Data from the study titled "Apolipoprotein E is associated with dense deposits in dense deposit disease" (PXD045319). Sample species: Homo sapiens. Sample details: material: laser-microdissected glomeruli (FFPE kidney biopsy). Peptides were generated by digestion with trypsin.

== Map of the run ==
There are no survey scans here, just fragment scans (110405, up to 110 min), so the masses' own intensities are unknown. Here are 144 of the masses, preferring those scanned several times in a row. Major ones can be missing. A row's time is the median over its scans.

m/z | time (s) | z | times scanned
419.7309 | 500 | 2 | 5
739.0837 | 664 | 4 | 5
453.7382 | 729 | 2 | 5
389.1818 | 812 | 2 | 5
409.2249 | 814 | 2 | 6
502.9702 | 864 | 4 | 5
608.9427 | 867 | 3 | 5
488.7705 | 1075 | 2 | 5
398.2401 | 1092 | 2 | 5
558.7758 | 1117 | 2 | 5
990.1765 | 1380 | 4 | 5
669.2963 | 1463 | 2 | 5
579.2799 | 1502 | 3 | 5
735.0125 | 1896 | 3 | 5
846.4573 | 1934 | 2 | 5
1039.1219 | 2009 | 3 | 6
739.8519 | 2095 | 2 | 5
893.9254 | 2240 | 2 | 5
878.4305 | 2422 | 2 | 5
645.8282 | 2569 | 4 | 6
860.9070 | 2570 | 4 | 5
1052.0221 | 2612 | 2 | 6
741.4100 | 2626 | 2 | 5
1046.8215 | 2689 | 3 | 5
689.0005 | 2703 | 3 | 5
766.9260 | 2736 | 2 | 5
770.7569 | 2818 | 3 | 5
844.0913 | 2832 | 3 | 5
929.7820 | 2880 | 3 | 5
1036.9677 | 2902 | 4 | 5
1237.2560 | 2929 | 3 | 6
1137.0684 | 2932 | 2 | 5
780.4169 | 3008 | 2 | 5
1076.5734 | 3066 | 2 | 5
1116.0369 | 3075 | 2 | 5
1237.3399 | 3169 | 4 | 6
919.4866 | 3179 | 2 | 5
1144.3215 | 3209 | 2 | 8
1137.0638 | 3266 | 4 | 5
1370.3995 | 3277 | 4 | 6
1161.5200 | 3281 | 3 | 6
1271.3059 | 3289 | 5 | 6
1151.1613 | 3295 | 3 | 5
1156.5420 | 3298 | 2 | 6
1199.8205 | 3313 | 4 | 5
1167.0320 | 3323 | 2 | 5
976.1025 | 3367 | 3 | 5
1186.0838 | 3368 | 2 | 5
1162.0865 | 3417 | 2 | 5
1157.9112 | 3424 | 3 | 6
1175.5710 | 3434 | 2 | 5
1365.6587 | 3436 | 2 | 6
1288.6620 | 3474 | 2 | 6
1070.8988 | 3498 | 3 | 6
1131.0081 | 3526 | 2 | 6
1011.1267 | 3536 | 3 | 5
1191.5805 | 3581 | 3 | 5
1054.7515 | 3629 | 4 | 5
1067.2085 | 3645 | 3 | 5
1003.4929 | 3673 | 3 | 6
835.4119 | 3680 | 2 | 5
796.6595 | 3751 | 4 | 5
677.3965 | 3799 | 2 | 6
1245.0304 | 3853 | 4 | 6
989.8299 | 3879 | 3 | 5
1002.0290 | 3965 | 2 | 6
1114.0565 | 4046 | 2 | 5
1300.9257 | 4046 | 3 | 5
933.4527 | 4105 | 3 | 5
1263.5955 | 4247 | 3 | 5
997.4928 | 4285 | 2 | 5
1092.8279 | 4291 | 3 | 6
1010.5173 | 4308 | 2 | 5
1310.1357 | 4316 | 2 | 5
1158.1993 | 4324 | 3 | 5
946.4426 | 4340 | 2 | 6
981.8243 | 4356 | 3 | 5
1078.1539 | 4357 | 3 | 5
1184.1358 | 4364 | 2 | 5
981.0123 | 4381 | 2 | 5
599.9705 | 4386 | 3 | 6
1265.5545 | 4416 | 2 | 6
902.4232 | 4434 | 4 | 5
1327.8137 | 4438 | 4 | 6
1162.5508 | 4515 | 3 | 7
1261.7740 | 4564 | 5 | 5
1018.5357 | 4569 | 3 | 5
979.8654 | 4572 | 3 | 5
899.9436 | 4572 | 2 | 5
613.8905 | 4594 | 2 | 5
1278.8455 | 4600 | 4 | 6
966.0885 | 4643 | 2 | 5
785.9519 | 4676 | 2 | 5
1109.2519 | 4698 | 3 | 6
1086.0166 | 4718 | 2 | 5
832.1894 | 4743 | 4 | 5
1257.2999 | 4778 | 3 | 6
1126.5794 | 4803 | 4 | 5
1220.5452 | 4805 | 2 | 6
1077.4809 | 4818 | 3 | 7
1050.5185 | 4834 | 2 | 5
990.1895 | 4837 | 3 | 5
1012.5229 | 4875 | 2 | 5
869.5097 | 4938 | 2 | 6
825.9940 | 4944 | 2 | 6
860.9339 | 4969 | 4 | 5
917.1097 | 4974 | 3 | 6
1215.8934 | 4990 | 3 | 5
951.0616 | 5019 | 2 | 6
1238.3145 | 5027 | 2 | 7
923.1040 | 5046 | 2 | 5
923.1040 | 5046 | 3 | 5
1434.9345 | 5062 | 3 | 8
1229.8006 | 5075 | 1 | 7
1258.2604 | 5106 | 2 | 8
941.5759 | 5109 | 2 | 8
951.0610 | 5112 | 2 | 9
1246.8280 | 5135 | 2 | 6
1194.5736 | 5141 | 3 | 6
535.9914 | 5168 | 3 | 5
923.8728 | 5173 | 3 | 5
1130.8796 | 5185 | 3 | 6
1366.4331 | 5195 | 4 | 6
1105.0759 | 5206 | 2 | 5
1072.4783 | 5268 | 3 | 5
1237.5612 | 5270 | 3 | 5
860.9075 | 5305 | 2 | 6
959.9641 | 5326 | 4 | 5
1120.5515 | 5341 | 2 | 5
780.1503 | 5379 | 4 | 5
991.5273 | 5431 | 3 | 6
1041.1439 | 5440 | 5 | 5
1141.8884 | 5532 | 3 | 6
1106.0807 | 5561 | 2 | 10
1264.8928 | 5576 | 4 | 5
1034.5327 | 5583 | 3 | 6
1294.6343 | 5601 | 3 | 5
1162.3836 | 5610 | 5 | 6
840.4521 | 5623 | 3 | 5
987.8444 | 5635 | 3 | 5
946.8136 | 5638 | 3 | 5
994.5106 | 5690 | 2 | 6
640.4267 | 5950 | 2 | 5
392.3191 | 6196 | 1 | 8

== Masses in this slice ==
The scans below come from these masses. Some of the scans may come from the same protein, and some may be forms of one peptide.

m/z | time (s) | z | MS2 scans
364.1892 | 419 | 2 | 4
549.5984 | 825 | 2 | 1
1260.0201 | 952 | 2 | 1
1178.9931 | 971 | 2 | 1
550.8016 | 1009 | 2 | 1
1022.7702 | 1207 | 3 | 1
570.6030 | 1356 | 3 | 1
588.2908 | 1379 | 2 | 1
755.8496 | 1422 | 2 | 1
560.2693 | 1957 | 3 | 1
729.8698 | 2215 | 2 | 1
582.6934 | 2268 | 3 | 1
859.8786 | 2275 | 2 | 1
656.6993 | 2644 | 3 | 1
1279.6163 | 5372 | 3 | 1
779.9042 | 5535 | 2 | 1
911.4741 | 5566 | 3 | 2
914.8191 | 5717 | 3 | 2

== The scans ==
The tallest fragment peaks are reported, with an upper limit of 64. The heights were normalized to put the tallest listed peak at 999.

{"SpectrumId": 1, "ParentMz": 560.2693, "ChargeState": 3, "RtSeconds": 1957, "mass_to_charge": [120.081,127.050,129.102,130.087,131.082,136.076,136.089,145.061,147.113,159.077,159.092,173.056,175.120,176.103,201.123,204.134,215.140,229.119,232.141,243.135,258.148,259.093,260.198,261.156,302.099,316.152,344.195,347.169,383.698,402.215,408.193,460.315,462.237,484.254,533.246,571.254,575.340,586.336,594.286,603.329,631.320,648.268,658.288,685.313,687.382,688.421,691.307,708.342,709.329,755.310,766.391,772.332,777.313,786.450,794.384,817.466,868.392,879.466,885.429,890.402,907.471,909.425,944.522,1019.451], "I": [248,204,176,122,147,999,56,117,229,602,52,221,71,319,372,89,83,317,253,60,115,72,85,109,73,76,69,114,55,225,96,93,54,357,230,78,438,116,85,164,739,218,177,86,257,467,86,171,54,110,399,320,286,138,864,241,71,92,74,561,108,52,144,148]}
Labelled peaks: y1 at 147.11; y2 at 261.16; y2++ at 131.08; y3 at 408.19; y4 at 571.25; y5 at 658.29; y6 at 772.33; b4 at 484.25; b5 at 631.32; b6 at 794.38; b7 at 907.47; y1-H2O at 129.10; y1-NH3 at 130.09; y3-CH4SO at 344.20; y5-CH4SO at 594.29; y6-NH3 at 755.31; y7-NH3 at 868.39; a5 at 603.33; a6 at 766.39; imm(F) at 120.08; imm(Y) at 136.08
Best candidate: TRPEFYLNSYM[Oxidation]NK, very high, 99%

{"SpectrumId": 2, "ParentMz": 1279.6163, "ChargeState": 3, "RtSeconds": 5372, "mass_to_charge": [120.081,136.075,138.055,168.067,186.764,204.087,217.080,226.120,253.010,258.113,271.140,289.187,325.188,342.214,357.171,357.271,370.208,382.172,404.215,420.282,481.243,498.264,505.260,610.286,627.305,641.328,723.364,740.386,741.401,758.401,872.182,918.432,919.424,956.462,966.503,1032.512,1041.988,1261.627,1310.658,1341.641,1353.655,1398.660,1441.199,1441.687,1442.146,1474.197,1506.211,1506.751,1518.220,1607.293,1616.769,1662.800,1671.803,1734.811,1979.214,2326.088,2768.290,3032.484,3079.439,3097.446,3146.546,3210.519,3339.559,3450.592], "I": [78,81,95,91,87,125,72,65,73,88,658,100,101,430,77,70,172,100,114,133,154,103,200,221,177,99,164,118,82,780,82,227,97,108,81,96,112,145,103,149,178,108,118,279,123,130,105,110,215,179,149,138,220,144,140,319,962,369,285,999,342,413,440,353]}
Labelled peaks: y3 at 289.19; y4 at 404.22; y5 at 505.26; y8 at 758.40; y9 at 918.43; y12 at 1261.63; y13 at 1398.66; y15 at 1616.77; y19++ at 1041.99; y25 at 2768.29; y26++ at 1441.20; y28 at 3097.45; y29 at 3210.52; y30 at 3339.56; b3 at 271.14; b4 at 370.21; b5 at 498.26; b6 at 627.31; b7 at 740.39; b9 at 956.46; b27 at 3079.44; y29-CH4SO at 3146.55; y31-NH3 at 3450.59; b5-NH3 at 481.24; b6-NH3 at 610.29; b7-NH3 at 723.36; a4 at 342.21; int. SE at 217.08
Best candidate: VGNVQELSELSEQVLETLHDAM[Oxidation]HETLC[Carbamidomethyl]PGVTDAAK, high, 90%

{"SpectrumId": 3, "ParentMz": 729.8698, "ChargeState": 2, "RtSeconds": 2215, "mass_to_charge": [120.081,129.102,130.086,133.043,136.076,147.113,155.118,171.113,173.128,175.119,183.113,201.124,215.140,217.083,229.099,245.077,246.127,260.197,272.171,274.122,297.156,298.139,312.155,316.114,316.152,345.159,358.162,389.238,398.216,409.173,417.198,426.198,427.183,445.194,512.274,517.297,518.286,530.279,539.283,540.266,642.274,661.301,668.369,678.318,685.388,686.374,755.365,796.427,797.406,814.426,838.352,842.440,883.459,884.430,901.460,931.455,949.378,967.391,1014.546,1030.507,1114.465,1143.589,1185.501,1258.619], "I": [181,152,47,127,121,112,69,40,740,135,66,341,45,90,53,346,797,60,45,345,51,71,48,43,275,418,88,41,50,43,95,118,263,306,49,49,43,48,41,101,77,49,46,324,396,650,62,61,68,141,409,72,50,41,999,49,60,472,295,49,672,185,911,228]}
Labelled peaks: y1 at 147.11; y2 at 260.20; y3 at 389.24; y4 at 518.29; y6 at 686.37; y7 at 814.43; y8 at 901.46; y9 at 1014.55; y10 at 1143.59; y11 at 1258.62; b2 at 201.12; b3 at 316.15; b4 at 445.19; y1-H2O at 129.10; y1-NH3 at 130.09; y6-H2O at 668.37; y7-H2O at 796.43; y7-NH3 at 797.41; y8-H2O at 883.46; y8-NH3 at 884.43; b2-H2O at 183.11; b3-H2O at 298.14; b4-H2O at 427.18; b5-H2O at 540.27; b7-H2O at 755.37; a2 at 173.13; a4 at 417.20; int. DE-CO at 217.08; int. DE at 245.08; int. QPA at 297.16; int. LDE at 358.16; int. QPAQ[Deamidated] at 426.20
Best candidate: SLDEISQPAQ[Deamidated]ELK, high, 85%; else SLDEISQ[Deamidated]PAQELK, very low, 5%

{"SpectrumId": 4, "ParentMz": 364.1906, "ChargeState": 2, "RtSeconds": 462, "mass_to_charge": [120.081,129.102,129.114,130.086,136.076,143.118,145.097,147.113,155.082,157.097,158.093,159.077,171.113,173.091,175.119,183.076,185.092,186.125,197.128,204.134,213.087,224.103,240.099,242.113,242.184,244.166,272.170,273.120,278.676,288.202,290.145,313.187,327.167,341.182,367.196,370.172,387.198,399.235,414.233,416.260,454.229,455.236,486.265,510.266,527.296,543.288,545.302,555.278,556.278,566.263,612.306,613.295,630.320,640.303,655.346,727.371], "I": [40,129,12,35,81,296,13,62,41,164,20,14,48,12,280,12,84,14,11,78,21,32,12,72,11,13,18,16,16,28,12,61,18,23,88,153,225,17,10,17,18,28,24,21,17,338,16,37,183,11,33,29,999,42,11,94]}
Labelled peaks: y1 at 175.12; y2 at 290.15; y3 at 387.20; y4 at 486.27; y5 at 543.29; y6 at 630.32; b2 at 185.09; b3 at 242.11; b4 at 341.18; y1-NH3 at 158.09; y2-NH3 at 273.12; y3-NH3 at 370.17; y6-H2O at 612.31; y6-NH3 at 613.30; b3-H2O at 224.10; a2 at 157.10; a4 at 313.19; p at 727.37; int. VP at 197.13; int. PD at 213.09; imm(R) at 129.11
Best candidate: PSGVPDR, high, 90%

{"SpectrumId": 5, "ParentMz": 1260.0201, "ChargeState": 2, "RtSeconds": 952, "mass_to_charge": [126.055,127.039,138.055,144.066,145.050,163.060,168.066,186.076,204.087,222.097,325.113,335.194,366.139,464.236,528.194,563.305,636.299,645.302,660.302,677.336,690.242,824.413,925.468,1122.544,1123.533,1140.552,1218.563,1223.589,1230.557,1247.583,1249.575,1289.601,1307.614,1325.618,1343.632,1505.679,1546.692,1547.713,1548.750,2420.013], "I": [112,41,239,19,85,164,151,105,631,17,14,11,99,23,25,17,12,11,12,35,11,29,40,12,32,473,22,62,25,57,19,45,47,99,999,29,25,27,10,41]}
Labelled peaks: y3 at 335.19; y4 at 464.24; y5 at 563.31; y7 at 824.41; y8 at 925.47; b6 at 677.34; b6-NH3 at 660.30; HexNAc fragment at 138.06; HexNAc fragment at 144.07; HexNAc-2H2O at 168.07; HexNAc-H2O at 186.08; HexNAc at 204.09; HexHexNAc at 366.14; Hex2HexNAc at 528.19; Y0 at 1140.55; Y1 at 1343.63
Best candidate: N[Glycan:HexNAc2Hex6]TTFNVESTK, high, 90%

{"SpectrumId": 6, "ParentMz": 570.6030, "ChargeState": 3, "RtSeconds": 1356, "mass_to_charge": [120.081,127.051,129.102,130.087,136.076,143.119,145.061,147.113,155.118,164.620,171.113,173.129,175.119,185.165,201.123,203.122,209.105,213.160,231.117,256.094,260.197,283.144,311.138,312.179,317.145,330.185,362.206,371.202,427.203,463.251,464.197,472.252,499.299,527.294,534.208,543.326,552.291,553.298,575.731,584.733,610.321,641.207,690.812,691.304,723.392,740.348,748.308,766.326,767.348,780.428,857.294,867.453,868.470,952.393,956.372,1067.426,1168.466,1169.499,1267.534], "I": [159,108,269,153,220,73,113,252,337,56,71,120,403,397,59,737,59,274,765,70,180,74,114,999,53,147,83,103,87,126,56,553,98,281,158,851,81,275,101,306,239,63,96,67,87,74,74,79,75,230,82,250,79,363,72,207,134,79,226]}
Labelled peaks: y1 at 175.12; y2 at 312.18; y3 at 427.20; y6 at 766.33; y8 at 952.39; y9 at 1067.43; y9++ at 534.21; y10 at 1168.47; y10++ at 584.73; y11 at 1267.53; y12++ at 690.81; y13++ at 740.35; b2 at 231.12; b3 at 330.19; y6-H2O at 748.31; y10-H2O++ at 575.73; b13-NH3++ at 691.30; a2 at 203.12; int. VT-CO at 173.13; int. VI-CO at 185.17; int. VT at 201.12; int. VI at 213.16
Best candidate: VMVIVTDGESHDN[Deamidated]HR, very high, 99%

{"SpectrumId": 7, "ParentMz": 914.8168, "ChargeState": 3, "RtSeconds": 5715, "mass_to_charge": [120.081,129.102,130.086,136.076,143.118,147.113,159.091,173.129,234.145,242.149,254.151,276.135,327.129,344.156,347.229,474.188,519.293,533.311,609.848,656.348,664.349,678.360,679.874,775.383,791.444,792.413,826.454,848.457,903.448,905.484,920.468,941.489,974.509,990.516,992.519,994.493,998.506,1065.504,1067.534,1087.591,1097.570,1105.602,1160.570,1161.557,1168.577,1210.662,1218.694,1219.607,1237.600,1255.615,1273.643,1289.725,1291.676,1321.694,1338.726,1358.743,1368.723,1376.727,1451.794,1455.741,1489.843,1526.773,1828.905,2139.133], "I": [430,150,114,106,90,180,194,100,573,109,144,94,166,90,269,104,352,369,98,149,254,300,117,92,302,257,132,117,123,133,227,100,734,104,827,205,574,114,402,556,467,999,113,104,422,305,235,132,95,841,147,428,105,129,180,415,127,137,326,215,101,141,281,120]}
Labelled peaks: y1 at 147.11; y2 at 234.15; y3 at 347.23; y4 at 533.31; y5 at 664.35; y6 at 792.41; y7 at 920.47; y8 at 1067.53; y9 at 1168.58; y10 at 1255.62; y11 at 1368.72; y12 at 1455.74; y13 at 1526.77; b9 at 990.52; y1-H2O at 129.10; y1-NH3 at 130.09; y6-NH3 at 775.38; y7-NH3 at 903.45; y10-H2O at 1237.60; imm(F) at 120.08; imm(Y) at 136.08; imm(W) at 159.09
Best candidate: [Delta:H(2)C(2)]-KYSVWVGGSILASLSTFQQMWISK, low, 50%

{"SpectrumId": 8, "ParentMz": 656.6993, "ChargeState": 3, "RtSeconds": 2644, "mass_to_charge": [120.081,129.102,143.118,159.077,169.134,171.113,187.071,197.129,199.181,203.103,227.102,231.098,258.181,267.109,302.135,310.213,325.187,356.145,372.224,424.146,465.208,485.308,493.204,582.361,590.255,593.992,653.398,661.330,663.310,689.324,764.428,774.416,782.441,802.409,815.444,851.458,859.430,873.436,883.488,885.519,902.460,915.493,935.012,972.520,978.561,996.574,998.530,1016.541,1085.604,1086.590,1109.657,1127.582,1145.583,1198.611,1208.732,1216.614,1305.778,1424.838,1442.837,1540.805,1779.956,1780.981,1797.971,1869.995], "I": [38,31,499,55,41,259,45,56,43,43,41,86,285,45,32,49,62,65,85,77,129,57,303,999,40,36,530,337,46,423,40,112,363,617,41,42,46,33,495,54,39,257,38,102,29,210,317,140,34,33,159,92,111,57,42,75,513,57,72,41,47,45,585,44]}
Labelled peaks: y11 at 1208.73; y12 at 1305.78; y12++ at 653.40; y13 at 1442.84; y16 at 1797.97; y17++ at 935.01; b2 at 171.11; b6 at 663.31; b8 at 873.44; y1-H2O at 129.10; y8-H2O at 851.46; y13-H2O at 1424.84; y16-H2O at 1779.96; a2 at 143.12; int. TEA at 302.14; int. PLN at 325.19; int. PEE at 356.15; int. PEEH at 493.20; int. PEEHP at 590.26
Best candidate: VAPEEHPILLTEAPLNPK, high, 90%

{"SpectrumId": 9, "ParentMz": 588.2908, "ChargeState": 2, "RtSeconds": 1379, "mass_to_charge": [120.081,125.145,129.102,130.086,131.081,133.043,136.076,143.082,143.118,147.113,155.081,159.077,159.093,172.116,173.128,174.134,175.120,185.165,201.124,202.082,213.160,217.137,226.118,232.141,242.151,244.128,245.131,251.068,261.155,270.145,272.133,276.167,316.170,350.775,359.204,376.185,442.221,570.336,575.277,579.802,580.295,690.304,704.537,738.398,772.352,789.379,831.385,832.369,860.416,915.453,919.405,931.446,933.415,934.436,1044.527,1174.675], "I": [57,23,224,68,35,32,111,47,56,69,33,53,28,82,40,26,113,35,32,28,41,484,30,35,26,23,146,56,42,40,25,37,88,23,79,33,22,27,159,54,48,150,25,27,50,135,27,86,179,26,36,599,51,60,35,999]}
Labelled peaks: y1 at 175.12; y3 at 359.20; y5 at 575.28; y6 at 690.30; y7 at 789.38; y8 at 860.42; y9 at 931.45; y10 at 1044.53; b2 at 245.13; b3 at 316.17; y7-NH3 at 772.35; a2 at 217.14; int. AA at 143.08; int. AAV at 242.15
Best candidate: MIAAVDTDSPR, very high, 99%

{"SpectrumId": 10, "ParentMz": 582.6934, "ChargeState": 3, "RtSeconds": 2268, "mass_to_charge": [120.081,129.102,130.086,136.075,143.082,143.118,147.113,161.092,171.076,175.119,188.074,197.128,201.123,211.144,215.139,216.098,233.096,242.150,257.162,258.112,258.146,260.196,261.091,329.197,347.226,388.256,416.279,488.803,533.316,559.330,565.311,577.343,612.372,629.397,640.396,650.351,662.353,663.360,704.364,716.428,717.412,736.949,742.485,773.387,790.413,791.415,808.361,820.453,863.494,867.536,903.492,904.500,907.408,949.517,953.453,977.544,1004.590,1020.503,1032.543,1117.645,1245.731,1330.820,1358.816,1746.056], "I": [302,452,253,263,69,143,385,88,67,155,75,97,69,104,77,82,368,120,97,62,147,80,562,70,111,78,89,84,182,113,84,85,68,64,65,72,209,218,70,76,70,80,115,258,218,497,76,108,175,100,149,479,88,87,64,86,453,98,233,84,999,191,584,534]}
Labelled peaks: y1 at 147.11; y3 at 388.26; y5 at 629.40; y6 at 742.49; b5 at 640.40; b7 at 867.54; b8 at 1004.59; b10 at 1245.73; b11 at 1358.82; y1-H2O at 129.10; y1-NH3 at 130.09; y2-H2O at 257.16; y2-NH3 at 258.15; y5-NH3 at 612.37; b2-NH3 at 211.14; a11 at 1330.82; p at 1746.06; imm(K(ac)) at 143.12
Best candidate: KVIEK[Acetyl]VQHIQLLQK, moderate, 75%; else K[Acetyl]VIEKVQHIQLLQK, very low, 5%

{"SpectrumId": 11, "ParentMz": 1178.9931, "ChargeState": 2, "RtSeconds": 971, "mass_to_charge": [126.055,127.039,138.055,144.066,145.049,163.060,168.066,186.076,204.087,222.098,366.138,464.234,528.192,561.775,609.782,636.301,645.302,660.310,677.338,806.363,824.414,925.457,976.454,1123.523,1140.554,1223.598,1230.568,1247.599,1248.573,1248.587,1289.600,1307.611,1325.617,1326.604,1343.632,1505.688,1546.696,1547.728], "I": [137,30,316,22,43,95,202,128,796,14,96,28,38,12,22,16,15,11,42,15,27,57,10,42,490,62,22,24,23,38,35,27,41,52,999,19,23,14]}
Labelled peaks: y4 at 464.23; y7 at 824.41; y8 at 925.46; b7 at 806.36; HexNAc fragment at 138.06; HexNAc fragment at 144.07; HexNAc-2H2O at 168.07; HexNAc-H2O at 186.08; HexNAc at 204.09; HexHexNAc at 366.14; Hex2HexNAc at 528.19; Y0 at 1140.55; Y1 at 1343.63; Y2 at 1546.70
Best candidate: N[Glycan:HexNAc2Hex5]TTFNVESTK, high, 90%

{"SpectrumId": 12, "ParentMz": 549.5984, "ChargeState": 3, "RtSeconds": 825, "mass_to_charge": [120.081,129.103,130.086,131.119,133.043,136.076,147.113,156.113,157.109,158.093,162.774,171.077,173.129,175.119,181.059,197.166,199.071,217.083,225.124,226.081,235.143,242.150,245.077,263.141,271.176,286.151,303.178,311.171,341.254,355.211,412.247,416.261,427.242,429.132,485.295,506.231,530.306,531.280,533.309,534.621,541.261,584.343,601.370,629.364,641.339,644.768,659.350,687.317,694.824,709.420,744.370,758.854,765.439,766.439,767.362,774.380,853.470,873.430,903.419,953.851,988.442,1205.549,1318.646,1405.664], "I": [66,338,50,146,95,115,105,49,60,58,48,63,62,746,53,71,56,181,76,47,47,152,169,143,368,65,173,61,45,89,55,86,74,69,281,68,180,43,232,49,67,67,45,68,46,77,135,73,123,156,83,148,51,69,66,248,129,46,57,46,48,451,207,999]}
Labelled peaks: y1 at 175.12; y2 at 303.18; y3 at 416.26; y4 at 530.31; y5 at 659.35; y6 at 774.38; y7 at 903.42; b3 at 341.25; b5 at 584.34; b6 at 744.37; b8 at 988.44; y1-H2O at 157.11; y1-NH3 at 158.09; y2-NH3 at 286.15; y5-H2O at 641.34; y10-H2O++ at 644.77; imm(C(cam)) at 133.04
Best candidate: KVIQDC[Carbamidomethyl]EDENIQR, very high, 99%

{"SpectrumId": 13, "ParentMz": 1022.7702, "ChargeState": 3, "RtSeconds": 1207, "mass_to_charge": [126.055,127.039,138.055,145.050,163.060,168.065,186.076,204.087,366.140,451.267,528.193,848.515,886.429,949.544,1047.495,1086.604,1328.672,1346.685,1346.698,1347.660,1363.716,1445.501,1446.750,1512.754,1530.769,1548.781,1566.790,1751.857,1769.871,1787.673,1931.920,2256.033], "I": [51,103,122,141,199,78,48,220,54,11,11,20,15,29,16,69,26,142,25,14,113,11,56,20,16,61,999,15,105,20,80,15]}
Labelled peaks: y3 at 451.27; y7 at 848.52; y8 at 949.54; y9 at 1086.60; HexNAc fragment at 138.06; HexNAc-2H2O at 168.07; HexNAc-H2O at 186.08; HexNAc at 204.09; HexHexNAc at 366.14; Hex2HexNAc at 528.19; Y4++ at 1047.50; Y0 at 1363.72; Y1 at 1566.79; Y2 at 1769.87; Y3 at 1931.92; Y5 at 2256.03
Best candidate: YN[Glycan:HexNAc2Hex8]HTGQVIIYR, high, 90%

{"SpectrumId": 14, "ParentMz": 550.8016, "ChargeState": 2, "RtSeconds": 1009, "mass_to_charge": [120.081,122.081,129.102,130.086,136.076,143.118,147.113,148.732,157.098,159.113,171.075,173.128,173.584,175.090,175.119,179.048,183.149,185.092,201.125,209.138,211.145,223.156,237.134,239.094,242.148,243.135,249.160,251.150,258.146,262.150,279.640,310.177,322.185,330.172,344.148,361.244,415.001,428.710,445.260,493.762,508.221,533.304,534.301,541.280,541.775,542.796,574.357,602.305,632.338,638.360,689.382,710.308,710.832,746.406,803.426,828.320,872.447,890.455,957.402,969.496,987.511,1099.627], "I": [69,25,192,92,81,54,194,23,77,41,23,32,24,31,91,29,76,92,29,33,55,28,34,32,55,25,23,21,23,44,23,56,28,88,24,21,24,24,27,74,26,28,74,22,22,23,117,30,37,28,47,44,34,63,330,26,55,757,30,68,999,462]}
Labelled peaks: y1 at 147.11; y3 at 361.24; y5 at 574.36; y6 at 689.38; y7 at 746.41; y8 at 803.43; y9 at 890.46; y10 at 987.51; b2 at 211.15; y1-H2O at 129.10; y1-NH3 at 130.09; y9-H2O at 872.45; y10-H2O at 969.50; a2 at 183.15; int. PS-CO at 157.10; int. PS at 185.09; int. K[Formyl]T at 258.15
Best candidate: IPSGGDGK[Formyl]TLK, high, 90%

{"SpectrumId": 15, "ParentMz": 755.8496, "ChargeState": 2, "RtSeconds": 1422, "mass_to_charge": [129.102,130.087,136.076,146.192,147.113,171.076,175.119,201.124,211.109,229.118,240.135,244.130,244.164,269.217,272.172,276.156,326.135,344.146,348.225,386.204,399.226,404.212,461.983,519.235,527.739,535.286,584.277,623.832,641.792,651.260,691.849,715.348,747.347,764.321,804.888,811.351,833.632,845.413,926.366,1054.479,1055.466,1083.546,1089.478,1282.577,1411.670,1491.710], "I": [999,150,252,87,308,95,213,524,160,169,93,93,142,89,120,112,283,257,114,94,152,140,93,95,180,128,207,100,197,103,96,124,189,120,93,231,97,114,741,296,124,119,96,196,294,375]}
Labelled peaks: y1 at 147.11; y2 at 276.16; y3 at 404.21; y4 at 519.24; y6 at 811.35; y7 at 926.37; y8 at 1054.48; y8++ at 527.74; y9++ at 584.28; y10 at 1282.58; y10++ at 641.79; b2 at 229.12; b3 at 344.15; y1-H2O at 129.10; y1-NH3 at 130.09; y3-H2O at 386.20; b2-H2O at 211.11; b3-H2O at 326.14; b7-H2O at 845.41; b9-H2O at 1089.48; a2 at 201.12; p-NH3++ at 747.35; int. KD at 244.13; imm(Y) at 136.08
Best candidate: EVDLKDYEDQQ[Deamidated]K, high, 95%

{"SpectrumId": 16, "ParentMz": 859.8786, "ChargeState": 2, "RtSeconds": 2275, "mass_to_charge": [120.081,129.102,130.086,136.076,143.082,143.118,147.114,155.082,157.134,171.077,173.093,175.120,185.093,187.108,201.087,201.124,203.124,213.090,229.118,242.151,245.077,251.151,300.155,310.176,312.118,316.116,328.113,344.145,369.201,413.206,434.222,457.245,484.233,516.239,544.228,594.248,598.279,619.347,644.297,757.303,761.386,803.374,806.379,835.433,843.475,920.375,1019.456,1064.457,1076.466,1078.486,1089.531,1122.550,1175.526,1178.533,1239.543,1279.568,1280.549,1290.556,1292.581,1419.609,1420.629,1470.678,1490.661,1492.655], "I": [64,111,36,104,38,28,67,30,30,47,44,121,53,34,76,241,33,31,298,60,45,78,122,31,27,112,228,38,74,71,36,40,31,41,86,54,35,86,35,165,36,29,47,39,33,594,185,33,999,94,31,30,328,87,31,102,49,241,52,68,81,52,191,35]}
Labelled peaks: y1 at 175.12; y3 at 434.22; y4 at 594.25; y5 at 757.30; y6 at 920.38; y7 at 1019.46; y8 at 1076.47; y9 at 1175.53; y10 at 1290.56; y11 at 1419.61; y12 at 1490.66; b2 at 229.12; b3 at 300.16; b5 at 544.23; a2 at 201.12; int. EA-CO at 173.09; int. EA at 201.09; int. ED at 245.08; int. AED at 316.12; int. EDV at 344.15; imm(Y) at 136.08
Best candidate: VEAEDVGVYYC[Carbamidomethyl]MQR, very high, 99%

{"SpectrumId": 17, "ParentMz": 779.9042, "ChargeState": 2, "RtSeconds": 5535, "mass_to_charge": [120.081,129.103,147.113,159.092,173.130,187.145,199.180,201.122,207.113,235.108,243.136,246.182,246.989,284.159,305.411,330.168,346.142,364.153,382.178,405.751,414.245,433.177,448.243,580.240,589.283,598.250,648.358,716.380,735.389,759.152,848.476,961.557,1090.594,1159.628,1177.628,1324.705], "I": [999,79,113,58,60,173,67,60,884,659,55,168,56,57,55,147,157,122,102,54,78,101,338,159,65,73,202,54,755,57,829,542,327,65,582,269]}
Labelled peaks: y1 at 147.11; y2 at 246.18; y4 at 448.24; y6 at 648.36; y7 at 735.39; y8 at 848.48; y9 at 961.56; y10 at 1090.59; y11 at 1177.63; y12 at 1324.71; b2 at 235.11; b3 at 382.18; b5 at 598.25; y1-H2O at 129.10; y11-H2O at 1159.63; b5-H2O at 580.24; a2 at 207.11; int. IS-CO at 173.13; int. IS at 201.12; int. EI at 243.14; int. SEI at 330.17; int. FSE-H2O at 346.14; int. FSE at 364.15; imm(F) at 120.08
Best candidate: SFFSEIISSISDVK, very high, 99%

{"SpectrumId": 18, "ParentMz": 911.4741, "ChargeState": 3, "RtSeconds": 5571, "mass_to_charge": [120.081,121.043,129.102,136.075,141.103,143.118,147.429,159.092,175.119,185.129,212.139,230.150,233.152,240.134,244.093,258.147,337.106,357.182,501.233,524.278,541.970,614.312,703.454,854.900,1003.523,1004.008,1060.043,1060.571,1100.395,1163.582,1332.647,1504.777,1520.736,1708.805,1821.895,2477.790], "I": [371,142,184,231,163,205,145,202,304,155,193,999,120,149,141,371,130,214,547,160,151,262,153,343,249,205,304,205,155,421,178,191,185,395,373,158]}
Labelled peaks: y1 at 175.12; y6 at 703.45; y10 at 1163.58; y13 at 1520.74; y15 at 1708.81; y15++ at 854.90; y16 at 1821.90; y18++ at 1003.52; y19++ at 1060.04; b2 at 258.15; b4 at 501.23; b5 at 614.31; b2-H2O at 240.13; a2 at 230.15; int. IA at 185.13; int. QD at 244.09
Best candidate: [Carbamidomethyl]-SLQDIIAILGMDELSEEDKLTVSR, low, 40%

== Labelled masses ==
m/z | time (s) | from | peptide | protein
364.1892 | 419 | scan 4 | PSGVPDR | -
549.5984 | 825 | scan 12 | KVIQDC[Carbamidomethyl]EDENIQR | ITGA1
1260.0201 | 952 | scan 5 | N[Glycan:HexNAc2Hex6]TTFNVESTK | ITGA1
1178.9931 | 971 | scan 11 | N[Glycan:HexNAc2Hex5]TTFNVESTK | ITGA1
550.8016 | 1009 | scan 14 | IPSGGDGK[Formyl]TLK | ITGA1
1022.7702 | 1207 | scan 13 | YN[Glycan:HexNAc2Hex8]HTGQVIIYR | ITGA1
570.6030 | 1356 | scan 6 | VMVIVTDGESHDN[Deamidated]HR | ITGA1
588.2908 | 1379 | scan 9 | MIAAVDTDSPR | BAX
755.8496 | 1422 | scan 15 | EVDLKDYEDQQ[Deamidated]K | FGA
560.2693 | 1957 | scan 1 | TRPEFYLNSYM[Oxidation]NK | COL6A3
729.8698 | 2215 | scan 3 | SLDEISQPAQ[Deamidated]ELK (site uncertain) | COL6A3
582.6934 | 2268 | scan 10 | KVIEK[Acetyl]VQHIQLLQK (uncertain) | FGA, if the peptide is right
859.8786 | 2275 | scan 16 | VEAEDVGVYYC[Carbamidomethyl]MQR | IGKV2-40
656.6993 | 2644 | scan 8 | VAPEEHPILLTEAPLNPK | POTEE (or a close relative)
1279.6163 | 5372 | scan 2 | VGNVQELSELSEQVLETLHDAM[Oxidation]HETLC[Carbamidomethyl]PGVTDAAK | COL6A3
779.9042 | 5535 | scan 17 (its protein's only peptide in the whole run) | SFFSEIISSISDVK | PPP2R2A (or a close relative) (rests on one peptide)
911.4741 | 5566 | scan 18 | [Carbamidomethyl]-SLQDIIAILGMDELSEEDKLTVSR (only a guess) | ATP5F1B, if the peptide is right
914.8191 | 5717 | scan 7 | [Delta:H(2)C(2)]-KYSVWVGGSILASLSTFQQMWISK (only a guess) | POTEE (or a close relative), if the peptide is right

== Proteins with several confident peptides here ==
- Scans 1, 2 and 3: 3 peptides of Collagen alpha-3(VI) chain (COL6A3, P12111). These scans cover residues 561-573, 1076-1088 and 1799-1833 of its 3177 residues.
- Scans 5, 6, 11, 12, 13 and 14: 5 peptides of Integrin alpha-1 (ITGA1, P56199). These scans cover residues 275-289, 292-304, 418-427, 459-469 and 621-631 of its 1179 residues.